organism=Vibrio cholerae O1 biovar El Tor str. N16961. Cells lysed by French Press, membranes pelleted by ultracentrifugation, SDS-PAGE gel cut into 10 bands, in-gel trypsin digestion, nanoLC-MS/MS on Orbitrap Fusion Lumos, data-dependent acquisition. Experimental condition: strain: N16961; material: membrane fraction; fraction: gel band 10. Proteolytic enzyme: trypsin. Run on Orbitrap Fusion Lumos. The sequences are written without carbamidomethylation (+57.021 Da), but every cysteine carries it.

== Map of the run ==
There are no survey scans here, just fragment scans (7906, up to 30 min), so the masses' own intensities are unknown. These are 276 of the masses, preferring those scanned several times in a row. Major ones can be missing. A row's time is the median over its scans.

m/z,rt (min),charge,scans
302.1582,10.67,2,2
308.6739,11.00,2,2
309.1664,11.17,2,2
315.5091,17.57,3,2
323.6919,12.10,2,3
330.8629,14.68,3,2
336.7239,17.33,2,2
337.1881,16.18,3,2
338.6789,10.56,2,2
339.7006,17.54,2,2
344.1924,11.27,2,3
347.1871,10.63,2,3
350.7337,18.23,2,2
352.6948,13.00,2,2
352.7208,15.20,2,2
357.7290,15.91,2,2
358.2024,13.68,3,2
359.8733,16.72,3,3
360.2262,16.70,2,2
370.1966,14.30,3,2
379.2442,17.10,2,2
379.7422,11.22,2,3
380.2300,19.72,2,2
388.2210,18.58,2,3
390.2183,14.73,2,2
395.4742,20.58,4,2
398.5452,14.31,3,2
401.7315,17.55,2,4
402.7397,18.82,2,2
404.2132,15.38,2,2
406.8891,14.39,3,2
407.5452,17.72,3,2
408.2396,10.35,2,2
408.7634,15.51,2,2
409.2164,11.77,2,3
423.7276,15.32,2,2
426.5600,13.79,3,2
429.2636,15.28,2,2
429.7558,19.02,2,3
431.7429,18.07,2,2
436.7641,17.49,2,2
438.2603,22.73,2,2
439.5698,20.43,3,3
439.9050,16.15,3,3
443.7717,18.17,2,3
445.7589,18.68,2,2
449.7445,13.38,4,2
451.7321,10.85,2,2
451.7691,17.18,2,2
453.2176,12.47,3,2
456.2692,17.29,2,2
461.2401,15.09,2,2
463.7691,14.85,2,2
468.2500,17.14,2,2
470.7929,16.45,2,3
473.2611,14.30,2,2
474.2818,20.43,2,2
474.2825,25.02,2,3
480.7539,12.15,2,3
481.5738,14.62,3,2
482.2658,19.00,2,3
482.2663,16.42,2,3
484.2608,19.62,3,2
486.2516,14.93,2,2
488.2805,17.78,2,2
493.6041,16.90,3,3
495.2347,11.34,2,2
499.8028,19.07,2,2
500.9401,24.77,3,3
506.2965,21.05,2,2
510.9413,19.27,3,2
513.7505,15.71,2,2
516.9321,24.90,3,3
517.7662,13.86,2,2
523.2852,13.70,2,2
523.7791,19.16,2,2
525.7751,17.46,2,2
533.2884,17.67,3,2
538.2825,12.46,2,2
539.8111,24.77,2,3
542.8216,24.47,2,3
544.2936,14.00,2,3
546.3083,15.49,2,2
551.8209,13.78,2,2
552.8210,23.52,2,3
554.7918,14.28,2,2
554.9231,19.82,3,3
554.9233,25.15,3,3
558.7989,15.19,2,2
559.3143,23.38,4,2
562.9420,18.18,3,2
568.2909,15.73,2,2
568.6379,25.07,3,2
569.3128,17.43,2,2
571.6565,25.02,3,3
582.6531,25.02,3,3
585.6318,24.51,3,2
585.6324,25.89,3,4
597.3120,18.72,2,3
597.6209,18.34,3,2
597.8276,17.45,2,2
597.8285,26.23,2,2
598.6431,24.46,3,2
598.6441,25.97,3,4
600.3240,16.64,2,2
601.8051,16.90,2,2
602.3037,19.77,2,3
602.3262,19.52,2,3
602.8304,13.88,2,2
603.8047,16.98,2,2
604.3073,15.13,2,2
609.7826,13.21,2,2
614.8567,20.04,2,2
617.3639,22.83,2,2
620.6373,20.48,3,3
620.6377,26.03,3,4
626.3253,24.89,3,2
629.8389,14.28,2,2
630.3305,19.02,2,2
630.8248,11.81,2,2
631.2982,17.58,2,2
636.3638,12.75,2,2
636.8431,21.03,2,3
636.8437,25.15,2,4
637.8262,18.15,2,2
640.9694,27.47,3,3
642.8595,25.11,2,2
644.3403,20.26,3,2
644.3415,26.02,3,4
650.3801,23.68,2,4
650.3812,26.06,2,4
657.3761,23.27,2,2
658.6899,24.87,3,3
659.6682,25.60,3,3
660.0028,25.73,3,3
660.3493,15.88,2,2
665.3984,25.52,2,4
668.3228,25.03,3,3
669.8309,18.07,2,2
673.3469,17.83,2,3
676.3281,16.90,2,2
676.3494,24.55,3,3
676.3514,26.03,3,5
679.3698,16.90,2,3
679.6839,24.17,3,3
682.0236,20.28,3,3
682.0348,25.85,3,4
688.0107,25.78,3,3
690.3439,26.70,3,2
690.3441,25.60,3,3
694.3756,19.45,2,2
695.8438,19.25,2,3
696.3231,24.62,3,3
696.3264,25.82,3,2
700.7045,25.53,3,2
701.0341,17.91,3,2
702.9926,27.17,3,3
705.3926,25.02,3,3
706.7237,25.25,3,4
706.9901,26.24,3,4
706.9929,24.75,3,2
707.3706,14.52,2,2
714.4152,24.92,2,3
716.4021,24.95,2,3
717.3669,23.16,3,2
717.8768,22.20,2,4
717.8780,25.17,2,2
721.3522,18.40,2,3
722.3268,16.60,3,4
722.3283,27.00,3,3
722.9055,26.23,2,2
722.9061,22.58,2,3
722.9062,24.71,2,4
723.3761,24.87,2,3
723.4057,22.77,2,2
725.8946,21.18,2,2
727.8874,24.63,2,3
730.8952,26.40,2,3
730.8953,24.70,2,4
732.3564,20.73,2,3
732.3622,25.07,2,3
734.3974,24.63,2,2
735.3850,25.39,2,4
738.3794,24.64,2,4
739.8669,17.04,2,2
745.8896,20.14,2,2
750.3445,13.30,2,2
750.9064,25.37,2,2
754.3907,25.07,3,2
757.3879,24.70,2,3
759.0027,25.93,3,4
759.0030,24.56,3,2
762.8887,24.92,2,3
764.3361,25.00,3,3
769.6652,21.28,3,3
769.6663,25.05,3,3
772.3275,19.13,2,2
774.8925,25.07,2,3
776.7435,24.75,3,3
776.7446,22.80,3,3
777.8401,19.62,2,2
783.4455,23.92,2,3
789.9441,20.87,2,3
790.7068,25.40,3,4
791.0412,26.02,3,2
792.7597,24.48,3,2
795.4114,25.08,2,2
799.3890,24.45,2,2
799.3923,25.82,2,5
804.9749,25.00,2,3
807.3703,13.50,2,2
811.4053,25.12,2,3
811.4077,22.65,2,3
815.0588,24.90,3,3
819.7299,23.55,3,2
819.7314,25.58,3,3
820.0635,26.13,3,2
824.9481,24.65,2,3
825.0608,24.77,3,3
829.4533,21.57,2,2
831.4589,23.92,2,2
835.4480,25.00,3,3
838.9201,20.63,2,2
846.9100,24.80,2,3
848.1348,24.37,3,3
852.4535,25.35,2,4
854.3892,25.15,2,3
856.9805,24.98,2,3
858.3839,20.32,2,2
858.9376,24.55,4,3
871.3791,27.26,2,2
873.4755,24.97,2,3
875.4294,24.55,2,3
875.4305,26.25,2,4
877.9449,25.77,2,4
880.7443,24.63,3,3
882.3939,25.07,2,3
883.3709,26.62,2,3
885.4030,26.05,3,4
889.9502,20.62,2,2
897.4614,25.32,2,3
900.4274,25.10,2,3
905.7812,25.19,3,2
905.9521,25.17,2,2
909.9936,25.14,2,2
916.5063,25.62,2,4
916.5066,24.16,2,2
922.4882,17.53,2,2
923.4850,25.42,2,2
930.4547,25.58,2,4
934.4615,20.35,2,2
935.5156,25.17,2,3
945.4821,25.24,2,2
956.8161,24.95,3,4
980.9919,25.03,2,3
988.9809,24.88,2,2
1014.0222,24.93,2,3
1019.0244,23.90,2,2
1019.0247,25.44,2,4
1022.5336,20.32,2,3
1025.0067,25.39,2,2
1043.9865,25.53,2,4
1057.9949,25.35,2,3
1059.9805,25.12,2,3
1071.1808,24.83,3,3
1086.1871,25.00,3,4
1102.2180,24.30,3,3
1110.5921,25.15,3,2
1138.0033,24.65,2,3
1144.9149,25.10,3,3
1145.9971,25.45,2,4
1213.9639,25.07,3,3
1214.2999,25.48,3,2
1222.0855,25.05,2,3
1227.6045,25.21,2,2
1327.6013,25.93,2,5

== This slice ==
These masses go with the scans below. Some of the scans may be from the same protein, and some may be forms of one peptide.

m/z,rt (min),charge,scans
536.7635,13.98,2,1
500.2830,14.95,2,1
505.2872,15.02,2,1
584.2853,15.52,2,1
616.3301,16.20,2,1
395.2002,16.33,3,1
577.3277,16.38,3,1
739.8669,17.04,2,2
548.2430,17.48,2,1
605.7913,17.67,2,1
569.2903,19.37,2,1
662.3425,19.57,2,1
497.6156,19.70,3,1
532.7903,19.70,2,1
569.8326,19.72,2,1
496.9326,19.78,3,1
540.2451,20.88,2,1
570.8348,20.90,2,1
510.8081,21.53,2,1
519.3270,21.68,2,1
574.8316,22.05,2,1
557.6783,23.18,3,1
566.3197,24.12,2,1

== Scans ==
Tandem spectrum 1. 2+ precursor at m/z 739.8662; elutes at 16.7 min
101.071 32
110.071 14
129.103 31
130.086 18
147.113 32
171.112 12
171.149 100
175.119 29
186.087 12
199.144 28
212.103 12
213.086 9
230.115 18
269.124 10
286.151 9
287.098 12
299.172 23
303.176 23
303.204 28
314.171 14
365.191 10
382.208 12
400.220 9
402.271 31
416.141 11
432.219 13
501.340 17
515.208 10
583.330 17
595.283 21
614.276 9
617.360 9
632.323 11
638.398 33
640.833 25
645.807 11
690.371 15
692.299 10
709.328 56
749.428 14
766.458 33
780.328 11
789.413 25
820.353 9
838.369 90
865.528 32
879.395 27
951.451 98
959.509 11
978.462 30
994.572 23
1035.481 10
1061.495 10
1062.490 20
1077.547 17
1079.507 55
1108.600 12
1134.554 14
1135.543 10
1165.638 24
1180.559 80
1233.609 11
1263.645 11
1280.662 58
Top candidate: LGQTQLENYEQR 99%
Interpreted peaks: 101.071 imm Q, 171.112 b2, 175.119 y1, 286.151 y2-NH3, 299.172 b3, 303.176 y2, 382.208 b4-H2O, 400.220 b4, 432.219 y3, 595.283 y4, 645.807 y10-H2O++, 692.299 y5-NH3, 709.328 y5, 820.353 y6-H2O, 838.369 y6, 951.451 y7, 1061.495 y8-H2O, 1062.490 y8-NH3, 1079.507 y8, 1180.559 y9
Likely interfering peptide: VVDGNEVQHVVGVK (2+), giving 147.113 y1, 199.144 b2, 303.204 y3, 314.171 b3, 402.271 y4, 501.340 y5, 614.276 b6, 638.398 y6, 766.458 y7, 865.528 y8, 978.462 b9, 994.572 y9, 1165.638 y11, 1280.662 y12

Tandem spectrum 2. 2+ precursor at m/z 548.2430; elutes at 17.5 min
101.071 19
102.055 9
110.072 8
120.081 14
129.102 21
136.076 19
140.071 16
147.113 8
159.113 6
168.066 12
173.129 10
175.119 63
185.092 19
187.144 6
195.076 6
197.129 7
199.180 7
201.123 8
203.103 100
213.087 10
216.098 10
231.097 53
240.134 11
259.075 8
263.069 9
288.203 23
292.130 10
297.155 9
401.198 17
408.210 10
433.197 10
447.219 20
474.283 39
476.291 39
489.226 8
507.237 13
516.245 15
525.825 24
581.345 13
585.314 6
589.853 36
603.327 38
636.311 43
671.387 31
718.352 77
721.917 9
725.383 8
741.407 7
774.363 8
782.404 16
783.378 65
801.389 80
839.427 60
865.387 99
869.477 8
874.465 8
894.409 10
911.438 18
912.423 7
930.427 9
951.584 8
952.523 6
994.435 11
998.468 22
Top candidate: TEM[Oxidation]DEWIR 99%
Interpreted peaks: 102.055 imm E, 175.119 y1, 203.103 a2, 213.087 b2-H2O, 231.097 b2, 288.203 y2, 401.198 y6-CH4SO++, 433.197 y6++, 474.283 y3, 516.245 precursor-CH4SO++, 585.314 y4-H2O, 603.327 y4, 718.352 y5, 801.389 y6-CH4SO, 865.387 y6, 930.427 y7-CH4SO, 994.435 y7

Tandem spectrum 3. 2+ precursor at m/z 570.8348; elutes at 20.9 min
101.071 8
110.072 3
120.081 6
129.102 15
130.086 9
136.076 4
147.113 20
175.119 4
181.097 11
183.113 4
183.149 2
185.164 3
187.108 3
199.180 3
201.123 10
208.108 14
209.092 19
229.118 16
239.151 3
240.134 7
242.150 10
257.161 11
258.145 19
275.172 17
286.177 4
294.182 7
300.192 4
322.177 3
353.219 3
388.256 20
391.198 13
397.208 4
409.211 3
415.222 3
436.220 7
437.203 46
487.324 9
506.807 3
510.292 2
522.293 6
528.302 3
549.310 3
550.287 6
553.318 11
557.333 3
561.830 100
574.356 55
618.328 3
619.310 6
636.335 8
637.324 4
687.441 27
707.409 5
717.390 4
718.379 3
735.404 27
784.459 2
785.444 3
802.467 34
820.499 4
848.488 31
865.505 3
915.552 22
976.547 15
Top candidate: QPLDISVLQK 99%
Interpreted peaks: 101.071 a1, 129.102 y1-H2O, 130.086 y1-NH3, 147.113 y1, 183.113 IS-H2O internal, 187.108 SV internal, 201.123 IS internal, 208.108 b2-H2O, 209.092 b2-NH3, 229.118 LD internal, 242.150 LQ internal, 257.161 y2-H2O, 258.145 y2-NH3, 275.172 y2, 300.192 ISV internal, 322.177 b3-NH3, 388.256 y3, 415.222 DISV internal, 436.220 b4-H2O, 437.203 b4-NH3, 487.324 y4, 506.807 y9++, 550.287 b5-NH3, 557.333 y5-NH3, 561.830 precursor-H2O++, 574.356 y5, 636.335 b6-H2O, 637.324 b6-NH3, 687.441 y6, 735.404 b7-H2O, 784.459 y7-H2O, 785.444 y7-NH3, 802.467 y7, 848.488 b8-H2O, 915.552 y8, 976.547 b9-H2O

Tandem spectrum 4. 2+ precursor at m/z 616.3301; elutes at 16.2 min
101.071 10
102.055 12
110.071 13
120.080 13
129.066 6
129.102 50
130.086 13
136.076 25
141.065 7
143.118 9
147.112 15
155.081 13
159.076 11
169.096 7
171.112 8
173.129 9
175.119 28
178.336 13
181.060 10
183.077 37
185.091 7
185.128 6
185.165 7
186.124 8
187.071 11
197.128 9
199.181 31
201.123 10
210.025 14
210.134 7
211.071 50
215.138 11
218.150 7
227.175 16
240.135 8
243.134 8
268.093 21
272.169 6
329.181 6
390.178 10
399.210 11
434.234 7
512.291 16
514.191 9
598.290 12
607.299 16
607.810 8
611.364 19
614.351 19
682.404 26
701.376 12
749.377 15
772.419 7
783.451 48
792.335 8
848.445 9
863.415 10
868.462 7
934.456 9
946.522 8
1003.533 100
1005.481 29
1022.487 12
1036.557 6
Top candidate: unknown

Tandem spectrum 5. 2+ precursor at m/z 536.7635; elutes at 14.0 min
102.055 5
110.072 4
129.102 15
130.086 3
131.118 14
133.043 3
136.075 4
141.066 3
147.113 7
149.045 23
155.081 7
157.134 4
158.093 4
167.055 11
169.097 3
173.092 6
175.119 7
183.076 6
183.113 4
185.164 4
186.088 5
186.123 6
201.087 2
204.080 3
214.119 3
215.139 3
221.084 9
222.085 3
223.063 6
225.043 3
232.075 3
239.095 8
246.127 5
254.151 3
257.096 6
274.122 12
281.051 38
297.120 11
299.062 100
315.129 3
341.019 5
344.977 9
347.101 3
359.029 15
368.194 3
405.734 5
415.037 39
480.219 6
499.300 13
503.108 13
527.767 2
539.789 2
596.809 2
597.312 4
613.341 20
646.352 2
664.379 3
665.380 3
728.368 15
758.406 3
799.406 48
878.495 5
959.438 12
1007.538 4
Top candidate: LCADNPNLR 99%
Interpreted peaks: 133.043 imm C(cam), 158.093 y1-NH3, 175.119 y1, 246.127 a2, 274.122 b2, 347.101 CAD internal, 480.219 y8++, 499.300 y4, 613.341 y5, 728.368 y6, 799.406 y7, 959.438 y8

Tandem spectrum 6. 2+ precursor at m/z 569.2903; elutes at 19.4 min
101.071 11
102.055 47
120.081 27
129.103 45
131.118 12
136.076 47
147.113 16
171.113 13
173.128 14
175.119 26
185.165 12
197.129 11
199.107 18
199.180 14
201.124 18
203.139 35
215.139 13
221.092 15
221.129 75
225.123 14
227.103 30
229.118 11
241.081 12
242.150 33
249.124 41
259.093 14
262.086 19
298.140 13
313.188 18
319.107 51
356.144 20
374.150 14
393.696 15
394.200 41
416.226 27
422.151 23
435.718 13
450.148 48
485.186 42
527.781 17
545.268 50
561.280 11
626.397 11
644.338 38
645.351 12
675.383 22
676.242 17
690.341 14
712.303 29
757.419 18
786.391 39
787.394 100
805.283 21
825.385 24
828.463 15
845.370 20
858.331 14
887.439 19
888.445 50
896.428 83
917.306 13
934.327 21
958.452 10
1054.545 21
Top candidate: LQALGMDAYR 90%
Interpreted peaks: 101.071 imm Q, 136.076 imm Y, 175.119 y1, 225.123 b2-NH3, 242.150 b2, 313.188 b3, 712.303 y6, 825.385 y7, 896.428 y8

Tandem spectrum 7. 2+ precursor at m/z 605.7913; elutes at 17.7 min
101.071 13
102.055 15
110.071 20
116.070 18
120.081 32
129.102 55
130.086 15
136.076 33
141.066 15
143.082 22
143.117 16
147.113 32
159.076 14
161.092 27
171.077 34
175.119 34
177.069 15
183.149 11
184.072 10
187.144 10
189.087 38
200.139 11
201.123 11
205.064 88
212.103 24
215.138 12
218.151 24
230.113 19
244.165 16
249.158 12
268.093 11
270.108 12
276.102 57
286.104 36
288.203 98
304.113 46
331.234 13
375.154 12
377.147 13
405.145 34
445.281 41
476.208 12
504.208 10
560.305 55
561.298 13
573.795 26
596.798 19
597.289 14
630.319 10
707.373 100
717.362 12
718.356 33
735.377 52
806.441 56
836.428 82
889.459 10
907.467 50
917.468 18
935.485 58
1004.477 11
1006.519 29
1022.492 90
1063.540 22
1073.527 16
Top candidate: STDATQGFDLR 99%
Interpreted peaks: 101.071 imm Q, 120.081 imm F, 161.092 a2, 171.077 b2-H2O, 175.119 y1, 189.087 b2, 286.104 b3-H2O, 288.203 y2, 304.113 b3, 375.154 b4, 717.362 y6-H2O, 718.356 y6-NH3, 735.377 y6, 836.428 y7, 889.459 y8-H2O, 907.467 y8, 1004.477 y9-H2O, 1022.492 y9

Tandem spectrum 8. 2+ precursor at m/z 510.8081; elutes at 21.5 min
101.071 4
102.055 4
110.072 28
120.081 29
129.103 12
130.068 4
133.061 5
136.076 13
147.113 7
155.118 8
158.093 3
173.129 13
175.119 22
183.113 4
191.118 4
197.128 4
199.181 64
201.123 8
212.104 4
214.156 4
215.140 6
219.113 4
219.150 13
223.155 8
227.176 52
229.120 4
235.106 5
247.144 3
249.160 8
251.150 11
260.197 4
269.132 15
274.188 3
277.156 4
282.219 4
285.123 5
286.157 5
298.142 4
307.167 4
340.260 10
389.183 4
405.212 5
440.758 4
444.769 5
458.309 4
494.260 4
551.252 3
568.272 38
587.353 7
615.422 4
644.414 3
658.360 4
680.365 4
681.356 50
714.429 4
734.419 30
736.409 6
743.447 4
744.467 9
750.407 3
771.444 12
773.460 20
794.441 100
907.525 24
Top candidate: ILLLYTER 99%
Interpreted peaks: 102.055 imm E, 136.076 imm Y, 158.093 y1-NH3, 175.119 y1, 199.181 a2, 227.176 b2, 249.160 LY-CO internal, 277.156 LY internal, 340.260 b3, 405.212 y3, 551.252 y4-NH3, 568.272 y4, 681.356 y5, 794.441 y6, 907.525 y7

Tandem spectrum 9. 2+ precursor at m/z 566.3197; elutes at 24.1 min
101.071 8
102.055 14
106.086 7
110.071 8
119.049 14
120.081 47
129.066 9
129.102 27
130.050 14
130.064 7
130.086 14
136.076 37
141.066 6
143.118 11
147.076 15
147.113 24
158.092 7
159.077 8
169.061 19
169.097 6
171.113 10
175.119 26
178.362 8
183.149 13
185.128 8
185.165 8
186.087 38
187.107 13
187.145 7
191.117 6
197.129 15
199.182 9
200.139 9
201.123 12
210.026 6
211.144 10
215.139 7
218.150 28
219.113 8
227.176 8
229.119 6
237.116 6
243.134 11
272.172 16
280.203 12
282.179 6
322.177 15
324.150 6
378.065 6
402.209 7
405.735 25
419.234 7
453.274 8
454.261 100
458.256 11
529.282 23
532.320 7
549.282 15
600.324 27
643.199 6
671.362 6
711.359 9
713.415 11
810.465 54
Top candidate: [Gln->pyro-Glu]-QLPPLAAWPR 99%
Interpreted peaks: 101.071 imm Q, 158.092 y1-NH3, 175.119 y1, 197.129 a2, 272.172 y2, 282.179 PLA internal, 322.177 b3, 402.209 b4-NH3, 405.735 y7++, 419.234 b4, 454.261 y8++, 458.256 y3, 529.282 y4, 532.320 b5, 600.324 y5, 713.415 y6, 810.465 y7

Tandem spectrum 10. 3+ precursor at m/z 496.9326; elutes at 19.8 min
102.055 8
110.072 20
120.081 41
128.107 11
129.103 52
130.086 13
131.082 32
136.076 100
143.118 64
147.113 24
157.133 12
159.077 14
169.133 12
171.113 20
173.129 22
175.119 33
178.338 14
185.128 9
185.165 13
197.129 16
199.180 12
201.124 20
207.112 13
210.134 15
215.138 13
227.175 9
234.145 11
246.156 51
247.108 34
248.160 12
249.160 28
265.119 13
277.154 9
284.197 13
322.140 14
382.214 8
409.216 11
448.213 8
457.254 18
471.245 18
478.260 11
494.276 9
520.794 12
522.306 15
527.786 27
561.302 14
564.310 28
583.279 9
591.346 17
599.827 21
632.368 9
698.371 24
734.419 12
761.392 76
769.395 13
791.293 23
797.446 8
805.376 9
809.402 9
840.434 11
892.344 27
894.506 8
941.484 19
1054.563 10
Top candidate: SAYILTAAHLSDAR 99%
Interpreted peaks: 110.072 imm H, 131.082 a2, 136.076 imm Y, 159.077 b2, 175.119 y1, 246.156 y2, 322.140 b3, 448.213 y4, 471.245 y9++, 527.786 y10++, 561.302 y5, 698.371 y6, 769.395 y7, 840.434 y8, 941.484 y9, 1054.563 y10

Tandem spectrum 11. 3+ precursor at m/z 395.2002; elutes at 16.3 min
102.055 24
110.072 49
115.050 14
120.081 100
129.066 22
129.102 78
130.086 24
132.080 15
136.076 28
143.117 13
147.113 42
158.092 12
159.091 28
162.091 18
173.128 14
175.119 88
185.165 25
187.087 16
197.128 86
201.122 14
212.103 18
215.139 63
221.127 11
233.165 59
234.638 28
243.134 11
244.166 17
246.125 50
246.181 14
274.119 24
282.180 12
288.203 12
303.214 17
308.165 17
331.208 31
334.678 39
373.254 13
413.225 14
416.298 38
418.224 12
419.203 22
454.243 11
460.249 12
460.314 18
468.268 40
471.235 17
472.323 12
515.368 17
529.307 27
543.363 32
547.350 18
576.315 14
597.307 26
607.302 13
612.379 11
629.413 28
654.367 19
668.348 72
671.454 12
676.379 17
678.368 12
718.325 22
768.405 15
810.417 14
Top candidate: EISWAEHGVR 99%
Interpreted peaks: 102.055 a1, 110.072 imm H, 158.092 y1-NH3, 159.091 imm W, 175.119 y1, 215.139 a2, 234.638 y4++, 243.134 b2, 331.208 y3, 334.678 y6++, 419.203 y7-NH3++, 468.268 y4, 471.235 y8++, 597.307 y5, 668.348 y6

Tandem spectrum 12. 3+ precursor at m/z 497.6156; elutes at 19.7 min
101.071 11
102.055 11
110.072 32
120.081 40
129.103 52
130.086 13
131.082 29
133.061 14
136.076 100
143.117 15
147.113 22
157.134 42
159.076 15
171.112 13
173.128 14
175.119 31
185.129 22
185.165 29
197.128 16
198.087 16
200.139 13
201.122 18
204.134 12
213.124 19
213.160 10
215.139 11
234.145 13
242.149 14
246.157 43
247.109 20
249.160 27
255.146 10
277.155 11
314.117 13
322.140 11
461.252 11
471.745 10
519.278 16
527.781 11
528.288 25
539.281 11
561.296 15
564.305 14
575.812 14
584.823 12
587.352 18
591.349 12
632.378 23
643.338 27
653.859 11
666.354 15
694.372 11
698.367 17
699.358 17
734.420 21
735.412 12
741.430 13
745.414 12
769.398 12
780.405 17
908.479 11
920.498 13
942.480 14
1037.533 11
Top candidate: AIGVIGTVHPELER 99%
Interpreted peaks: 102.055 imm E, 110.072 imm H, 157.134 a2, 175.119 y1, 185.129 b2, 242.149 b3, 519.278 y9++, 528.288 y4-H2O, 575.812 y10++, 643.338 y5, 653.859 y12++, 780.405 y6, 1037.533 y9

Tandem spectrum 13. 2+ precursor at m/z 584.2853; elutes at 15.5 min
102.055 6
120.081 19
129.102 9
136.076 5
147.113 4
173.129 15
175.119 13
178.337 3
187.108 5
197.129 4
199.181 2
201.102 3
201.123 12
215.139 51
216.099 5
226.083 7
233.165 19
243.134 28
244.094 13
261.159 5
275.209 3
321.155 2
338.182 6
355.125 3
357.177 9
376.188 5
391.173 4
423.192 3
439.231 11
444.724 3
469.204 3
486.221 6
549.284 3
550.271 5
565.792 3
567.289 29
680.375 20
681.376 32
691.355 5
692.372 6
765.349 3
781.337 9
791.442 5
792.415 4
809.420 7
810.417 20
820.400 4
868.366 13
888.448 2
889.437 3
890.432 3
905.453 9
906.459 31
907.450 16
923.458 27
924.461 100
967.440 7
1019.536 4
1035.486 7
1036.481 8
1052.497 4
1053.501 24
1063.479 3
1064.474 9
Top candidate: none found

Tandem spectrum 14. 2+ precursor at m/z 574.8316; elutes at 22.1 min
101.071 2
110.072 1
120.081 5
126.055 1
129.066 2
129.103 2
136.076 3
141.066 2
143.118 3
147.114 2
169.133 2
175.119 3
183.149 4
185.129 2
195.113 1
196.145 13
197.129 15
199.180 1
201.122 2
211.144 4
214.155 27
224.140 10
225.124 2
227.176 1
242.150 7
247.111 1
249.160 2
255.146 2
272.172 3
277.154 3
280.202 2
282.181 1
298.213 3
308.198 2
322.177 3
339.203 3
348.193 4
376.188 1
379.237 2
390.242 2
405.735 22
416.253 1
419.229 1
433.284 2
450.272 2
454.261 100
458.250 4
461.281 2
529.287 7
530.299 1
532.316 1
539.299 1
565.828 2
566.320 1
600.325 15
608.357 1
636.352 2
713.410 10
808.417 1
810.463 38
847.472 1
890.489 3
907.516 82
Compared with scan 9, the neutral mass is about 17.02 Da heavier. The peaks in common include that scan's y2, y3, y4, y5, y6, y7, y7++ and y8++. Shifted by that mass: scan 9's b3 to 339.203.
Top candidate: QLPPLAAWPR 99%
Interpreted peaks: 101.071 a1, 175.119 y1, 183.149 LP-CO internal, 185.129 LA internal, 195.113 PP internal, 211.144 LP internal, 214.155 a2, 224.140 b2-H2O, 225.124 b2-NH3, 242.150 b2, 255.146 y2-NH3, 272.172 y2, 282.181 PLA internal, 308.198 LPP internal, 322.177 b3-NH3, 339.203 b3, 379.237 PPLA internal, 405.735 y7++, 419.229 b4-NH3, 450.272 PPLAA internal, 454.261 y8++, 458.250 y3, 529.287 y4, 532.316 b5-NH3, 539.299 PLAAW internal, 565.828 precursor-H2O++, 566.320 precursor-NH3++, 600.325 y5, 636.352 PPLAAW internal, 713.410 y6, 810.463 y7, 890.489 y8-NH3, 907.516 y8

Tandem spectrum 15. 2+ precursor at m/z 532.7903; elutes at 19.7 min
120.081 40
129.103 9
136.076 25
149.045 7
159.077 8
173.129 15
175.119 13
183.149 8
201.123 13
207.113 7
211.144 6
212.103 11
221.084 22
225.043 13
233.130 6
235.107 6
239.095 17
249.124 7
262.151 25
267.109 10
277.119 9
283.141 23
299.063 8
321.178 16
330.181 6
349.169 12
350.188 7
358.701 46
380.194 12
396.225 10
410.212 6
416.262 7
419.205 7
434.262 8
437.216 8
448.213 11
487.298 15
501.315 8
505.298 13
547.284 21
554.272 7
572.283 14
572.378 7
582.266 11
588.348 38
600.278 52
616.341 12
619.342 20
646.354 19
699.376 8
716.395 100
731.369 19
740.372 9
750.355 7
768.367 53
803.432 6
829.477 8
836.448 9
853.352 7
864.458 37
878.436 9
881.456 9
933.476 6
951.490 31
Top candidate: LSFETAIQR 99%
Interpreted peaks: 120.081 imm F, 173.129 a2, 175.119 y1, 201.123 b2, 330.181 b3-H2O, 416.262 y3, 487.298 y4, 588.348 y5, 699.376 y6-H2O, 864.458 y7, 933.476 y8-H2O, 951.490 y8
Likely interfering peptide: EHLGYPALPNAISSK (3+), giving 267.109 b2, 321.178 y3, 380.194 b3, 434.262 y4, 437.216 b4, 505.298 y5, 600.278 b5, 619.342 y6, 716.395 y7, 768.367 b7, 829.477 y8, 881.456 b8

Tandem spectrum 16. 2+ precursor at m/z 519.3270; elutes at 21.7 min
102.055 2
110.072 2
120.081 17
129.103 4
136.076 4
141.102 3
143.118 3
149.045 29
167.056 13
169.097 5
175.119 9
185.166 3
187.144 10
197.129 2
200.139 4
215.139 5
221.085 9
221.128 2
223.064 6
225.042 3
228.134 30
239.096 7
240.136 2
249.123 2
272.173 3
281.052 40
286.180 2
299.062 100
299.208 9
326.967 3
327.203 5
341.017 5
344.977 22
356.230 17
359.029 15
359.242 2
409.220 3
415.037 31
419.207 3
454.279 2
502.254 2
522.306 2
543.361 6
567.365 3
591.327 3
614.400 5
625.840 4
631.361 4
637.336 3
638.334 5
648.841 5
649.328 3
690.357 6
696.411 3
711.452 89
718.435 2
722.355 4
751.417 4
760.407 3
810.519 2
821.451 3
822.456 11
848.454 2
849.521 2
Top candidate: GGLVPAAILAR 99%
Interpreted peaks: 175.119 y1, 200.139 a3, 228.134 b3, 240.136 PAA internal, 299.208 a4, 327.203 b4, 356.230 y7++, 359.242 y3, 543.361 y5, 614.400 y6, 711.452 y7, 810.519 y8

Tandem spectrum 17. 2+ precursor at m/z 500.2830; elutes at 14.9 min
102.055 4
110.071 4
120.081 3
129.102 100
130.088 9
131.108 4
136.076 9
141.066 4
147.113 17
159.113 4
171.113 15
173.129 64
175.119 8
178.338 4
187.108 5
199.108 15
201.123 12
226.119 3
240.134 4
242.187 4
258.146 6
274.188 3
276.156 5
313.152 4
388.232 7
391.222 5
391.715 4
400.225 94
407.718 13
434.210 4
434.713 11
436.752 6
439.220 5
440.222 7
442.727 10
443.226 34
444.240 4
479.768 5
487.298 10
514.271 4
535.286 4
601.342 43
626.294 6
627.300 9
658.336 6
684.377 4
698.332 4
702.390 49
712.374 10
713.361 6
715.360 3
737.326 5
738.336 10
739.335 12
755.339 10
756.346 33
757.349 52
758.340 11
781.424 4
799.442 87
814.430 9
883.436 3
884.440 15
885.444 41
Top candidate: SIPTNVNVR 99%
Interpreted peaks: 171.113 PT-CO internal, 173.129 a2, 175.119 y1, 199.108 PT internal, 201.123 b2, 274.188 y2, 313.152 PTN internal, 388.232 y3, 391.222 y7-H2O++, 391.715 y7-NH3++, 400.225 y7++, 487.298 y4, 601.342 y5, 684.377 y6-H2O, 702.390 y6, 799.442 y7

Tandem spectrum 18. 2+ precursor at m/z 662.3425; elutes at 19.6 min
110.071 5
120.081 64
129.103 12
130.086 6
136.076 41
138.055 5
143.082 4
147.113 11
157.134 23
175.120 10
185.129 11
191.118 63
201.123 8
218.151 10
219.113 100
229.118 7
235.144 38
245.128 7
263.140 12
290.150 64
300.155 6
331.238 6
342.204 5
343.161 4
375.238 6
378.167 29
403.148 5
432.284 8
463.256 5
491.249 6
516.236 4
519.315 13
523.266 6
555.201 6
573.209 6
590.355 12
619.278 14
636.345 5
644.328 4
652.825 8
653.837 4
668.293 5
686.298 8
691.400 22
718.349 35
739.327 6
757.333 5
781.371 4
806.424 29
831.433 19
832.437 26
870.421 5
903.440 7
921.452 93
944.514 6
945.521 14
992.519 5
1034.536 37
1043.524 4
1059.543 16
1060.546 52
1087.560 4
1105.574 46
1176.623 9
Top candidate: FAALDDTASTIAK 99%
Interpreted peaks: 120.081 imm F, 129.103 y1-H2O, 130.086 y1-NH3, 143.082 AA internal, 147.113 y1, 157.134 AL-CO internal, 185.129 AL internal, 191.118 a2, 201.123 y2-NH3, 218.151 y2, 219.113 b2, 229.118 LD internal, 290.150 b3, 300.155 ALD internal, 331.238 y3, 403.148 DDTA internal, 432.284 y4, 519.315 y5, 590.355 y6, 653.837 precursor-NH3++, 691.400 y7, 806.424 y8, 903.440 y9-H2O, 921.452 y9, 1034.536 y10, 1087.560 y11-H2O, 1105.574 y11, 1176.623 y12

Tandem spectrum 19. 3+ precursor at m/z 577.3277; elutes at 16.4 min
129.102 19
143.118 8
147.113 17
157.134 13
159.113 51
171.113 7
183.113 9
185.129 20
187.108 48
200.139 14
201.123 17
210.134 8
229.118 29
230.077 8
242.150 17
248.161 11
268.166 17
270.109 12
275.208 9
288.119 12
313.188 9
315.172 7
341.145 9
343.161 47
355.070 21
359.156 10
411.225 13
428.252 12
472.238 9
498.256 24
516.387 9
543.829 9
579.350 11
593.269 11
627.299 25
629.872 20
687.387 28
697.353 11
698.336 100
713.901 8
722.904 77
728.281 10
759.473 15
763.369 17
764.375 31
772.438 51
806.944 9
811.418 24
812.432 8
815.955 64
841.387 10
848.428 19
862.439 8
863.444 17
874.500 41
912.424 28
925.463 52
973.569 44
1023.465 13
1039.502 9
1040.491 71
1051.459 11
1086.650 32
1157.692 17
Top candidate: VSVADTALVDQDKLKK 99%
Interpreted peaks: 129.102 y1-H2O, 143.118 VA-CO internal, 147.113 y1, 157.134 AL-CO internal, 159.113 a2, 171.113 VA internal, 185.129 AL internal, 187.108 b2, 268.166 b3-H2O, 270.109 ADT-H2O internal, 275.208 y2, 288.119 ADT internal, 343.161 VDQ internal, 359.156 ADTA internal, 472.238 b5, 516.387 y4, 543.829 y9++, 579.350 y10++, 629.872 y11++, 687.387 y12++, 713.901 y13-H2O++, 722.904 y13++, 759.473 y6, 772.438 y14++, 806.944 y15-H2O++, 815.955 y15++, 874.500 y7, 973.569 y8, 1086.650 y9, 1157.692 y10

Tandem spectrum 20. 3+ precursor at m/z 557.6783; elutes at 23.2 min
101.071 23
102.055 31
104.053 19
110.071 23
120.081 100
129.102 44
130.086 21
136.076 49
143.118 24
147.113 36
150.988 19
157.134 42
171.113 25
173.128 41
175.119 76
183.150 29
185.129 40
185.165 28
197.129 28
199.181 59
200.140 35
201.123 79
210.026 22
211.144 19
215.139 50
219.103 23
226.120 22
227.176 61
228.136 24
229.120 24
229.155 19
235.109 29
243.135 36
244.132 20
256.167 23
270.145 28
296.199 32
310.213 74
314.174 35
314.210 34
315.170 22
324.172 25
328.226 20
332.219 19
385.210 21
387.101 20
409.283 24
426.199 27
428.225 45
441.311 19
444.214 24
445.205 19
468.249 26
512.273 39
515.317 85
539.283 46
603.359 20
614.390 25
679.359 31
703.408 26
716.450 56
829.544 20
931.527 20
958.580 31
Top candidate: APIHLALLEVVPGITK 90%
Interpreted peaks: 102.055 imm E, 110.071 imm H, 129.102 y1-H2O, 130.086 y1-NH3, 147.113 y1, 201.123 y4-NH3++, 515.317 y5, 603.359 b6, 614.390 y6, 716.450 b7, 829.544 b8, 958.580 b9

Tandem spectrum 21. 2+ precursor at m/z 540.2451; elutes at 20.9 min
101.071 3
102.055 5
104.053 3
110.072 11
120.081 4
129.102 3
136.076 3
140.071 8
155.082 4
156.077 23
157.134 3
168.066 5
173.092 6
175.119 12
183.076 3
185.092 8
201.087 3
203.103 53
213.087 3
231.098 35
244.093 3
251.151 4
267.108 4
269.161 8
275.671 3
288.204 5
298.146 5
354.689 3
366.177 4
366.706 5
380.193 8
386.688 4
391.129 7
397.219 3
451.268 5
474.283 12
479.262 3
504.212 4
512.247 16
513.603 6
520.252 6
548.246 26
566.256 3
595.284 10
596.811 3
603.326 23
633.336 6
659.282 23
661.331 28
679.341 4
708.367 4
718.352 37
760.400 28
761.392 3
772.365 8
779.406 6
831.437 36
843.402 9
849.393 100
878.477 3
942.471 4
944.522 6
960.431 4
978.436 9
Compared with scan 2, this peptide measures about 16.00 Da lighter. The peaks in common include that scan's b2, y1, y2, y3, y4 and y5. Moved by the same mass: scan 2's y6 to 849.393, y7 to 978.436.
Top candidate: TEMDEWIR 99%
Interpreted peaks: 102.055 imm E, 104.053 imm M, 175.119 y1, 203.103 a2, 213.087 b2-H2O, 231.098 b2, 288.204 y2, 474.283 y3, 603.326 y4, 718.352 y5, 849.393 y6, 960.431 y7-H2O, 978.436 y7
Likely interfering peptide: EAVEHLVALM[Oxidation]DQLH (3+), giving 156.077 y1, 201.087 b2, 269.161 y2, 397.219 y3, 512.247 y4, 566.256 b5, 659.282 y5, 679.341 b6, 772.365 y6, 843.402 y7, 942.471 y8

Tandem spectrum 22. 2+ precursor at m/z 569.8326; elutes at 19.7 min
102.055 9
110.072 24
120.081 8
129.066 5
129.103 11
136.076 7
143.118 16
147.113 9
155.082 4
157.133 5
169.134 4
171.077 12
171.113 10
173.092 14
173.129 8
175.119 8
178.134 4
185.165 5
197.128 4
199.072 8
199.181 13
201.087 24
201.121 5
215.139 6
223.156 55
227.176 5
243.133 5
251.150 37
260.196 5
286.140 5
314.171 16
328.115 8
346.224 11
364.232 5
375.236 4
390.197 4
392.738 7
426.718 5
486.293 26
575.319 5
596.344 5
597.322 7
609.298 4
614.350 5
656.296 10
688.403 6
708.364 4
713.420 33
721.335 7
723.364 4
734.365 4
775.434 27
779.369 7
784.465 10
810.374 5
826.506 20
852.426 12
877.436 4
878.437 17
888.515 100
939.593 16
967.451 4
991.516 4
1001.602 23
Top candidate: HIISIAELSR 99%
Interpreted peaks: 102.055 imm E, 110.072 imm H, 175.119 y1, 223.156 a2, 251.150 b2, 314.171 IAE internal, 346.224 b3-H2O, 364.232 b3, 375.236 y3, 575.319 y5, 688.403 y6, 775.434 y7, 888.515 y8, 1001.602 y9

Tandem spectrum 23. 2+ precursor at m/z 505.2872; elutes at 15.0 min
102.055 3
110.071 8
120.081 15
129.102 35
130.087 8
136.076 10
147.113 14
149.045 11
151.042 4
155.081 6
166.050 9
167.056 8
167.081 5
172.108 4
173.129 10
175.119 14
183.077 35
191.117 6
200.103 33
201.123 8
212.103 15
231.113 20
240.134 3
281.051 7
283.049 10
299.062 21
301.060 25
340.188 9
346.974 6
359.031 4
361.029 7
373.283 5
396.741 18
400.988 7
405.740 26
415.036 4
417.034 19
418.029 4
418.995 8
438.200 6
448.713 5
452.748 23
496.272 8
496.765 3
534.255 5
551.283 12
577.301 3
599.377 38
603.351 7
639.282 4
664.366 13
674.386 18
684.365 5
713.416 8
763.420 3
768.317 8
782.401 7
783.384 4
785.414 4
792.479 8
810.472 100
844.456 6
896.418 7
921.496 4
Top candidate: AQPNPELIK 99%
Interpreted peaks: 102.055 imm E, 129.102 y1-H2O, 130.087 y1-NH3, 147.113 y1, 172.108 a2, 183.077 b2-NH3, 200.103 b2, 340.188 PEL internal, 373.283 y3, 405.740 y7++, 438.200 PNPE internal, 551.283 PNPEL internal, 599.377 y5, 664.366 PNPELI internal, 713.416 y6, 810.472 y7

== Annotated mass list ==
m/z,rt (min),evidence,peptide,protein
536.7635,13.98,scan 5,LCADNPNLR,Lipoprotein (Q9KQK1)
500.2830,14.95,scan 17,SIPTNVNVR,Uncharacterized protein (Q9KMI3)
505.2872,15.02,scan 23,AQPNPELIK,pyrB
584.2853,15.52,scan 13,unknown,-
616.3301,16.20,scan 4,unknown,-
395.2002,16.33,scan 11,EISWAEHGVR,lpoA
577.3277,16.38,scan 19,VSVADTALVDQDKLKK,PTS system glucose-specific EIICB component (Q9KQI5)
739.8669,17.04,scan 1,LGQTQLENYEQR,MutT/nudix family protein (Q9KLZ7)
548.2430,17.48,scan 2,TEM[Oxidation]DEWIR,PTS system glucose-specific EIICB component (Q9KQI5)
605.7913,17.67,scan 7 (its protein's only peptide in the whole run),STDATQGFDLR,Uncharacterized protein (Q9KRM9) (rests on one peptide)
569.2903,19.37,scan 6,LQALGMDAYR,lpoA
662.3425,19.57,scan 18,FAALDDTASTIAK,Lipoprotein (Q9KQK1)
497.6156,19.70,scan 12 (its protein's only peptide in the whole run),AIGVIGTVHPELER,pheT (rests on one peptide)
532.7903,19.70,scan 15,LSFETAIQR,pyrB
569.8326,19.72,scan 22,HIISIAELSR,pyrB
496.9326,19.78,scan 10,SAYILTAAHLSDAR,pyrB
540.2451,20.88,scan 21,TEMDEWIR,PTS system glucose-specific EIICB component (Q9KQI5)
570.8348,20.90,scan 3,QPLDISVLQK,epsC
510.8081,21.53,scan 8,ILLLYTER,MutT/nudix family protein (Q9KLZ7)
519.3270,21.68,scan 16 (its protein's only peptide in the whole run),GGLVPAAILAR,gpt (rests on one peptide)
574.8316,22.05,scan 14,QLPPLAAWPR,epsC
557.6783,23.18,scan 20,APIHLALLEVVPGITK,Uncharacterized protein (Q9KMI3)
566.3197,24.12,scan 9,[Gln->pyro-Glu]-QLPPLAAWPR,epsC

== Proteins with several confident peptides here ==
- Scans 1 and 8: 2 peptides of MutT/nudix family protein (VC_A0592, Q9KLZ7). These scans cover residues 49-56 and 129-140 of its 186 residues.
- Scans 2, 19 and 21: 2 peptides of PTS system glucose-specific EIICB component (VC_2013, Q9KQI5). These scans cover residues 449-464 and 490-497 of its 500 residues.
- Scans 3, 9 and 14: 2 peptides of Type II secretion system protein C (epsC, P45777). These scans cover residues 5-14 and 72-81 of its 305 residues.
- Scans 5 and 18: 2 peptides of Lipoprotein (VC_1997, Q9KQK1). These scans cover residues 29-37 and 244-256 of its 274 residues.
- Scans 6 and 11: 2 peptides of Penicillin-binding protein activator LpoA (lpoA, Q9KUE0). These scans cover residues 551-560 and 594-603 of its 603 residues.
- Scans 10, 15, 22 and 23: 4 peptides of Aspartate carbamoyltransferase catalytic subunit (pyrB, Q9KP66). These scans cover residues 9-18, 33-41, 58-66 and 246-259 of its 309 residues.
- Scans 17 and 20: 2 peptides of Uncharacterized protein (VC_A0367, Q9KMI3). These scans cover residues 18-26 and 124-139 of its 340 residues.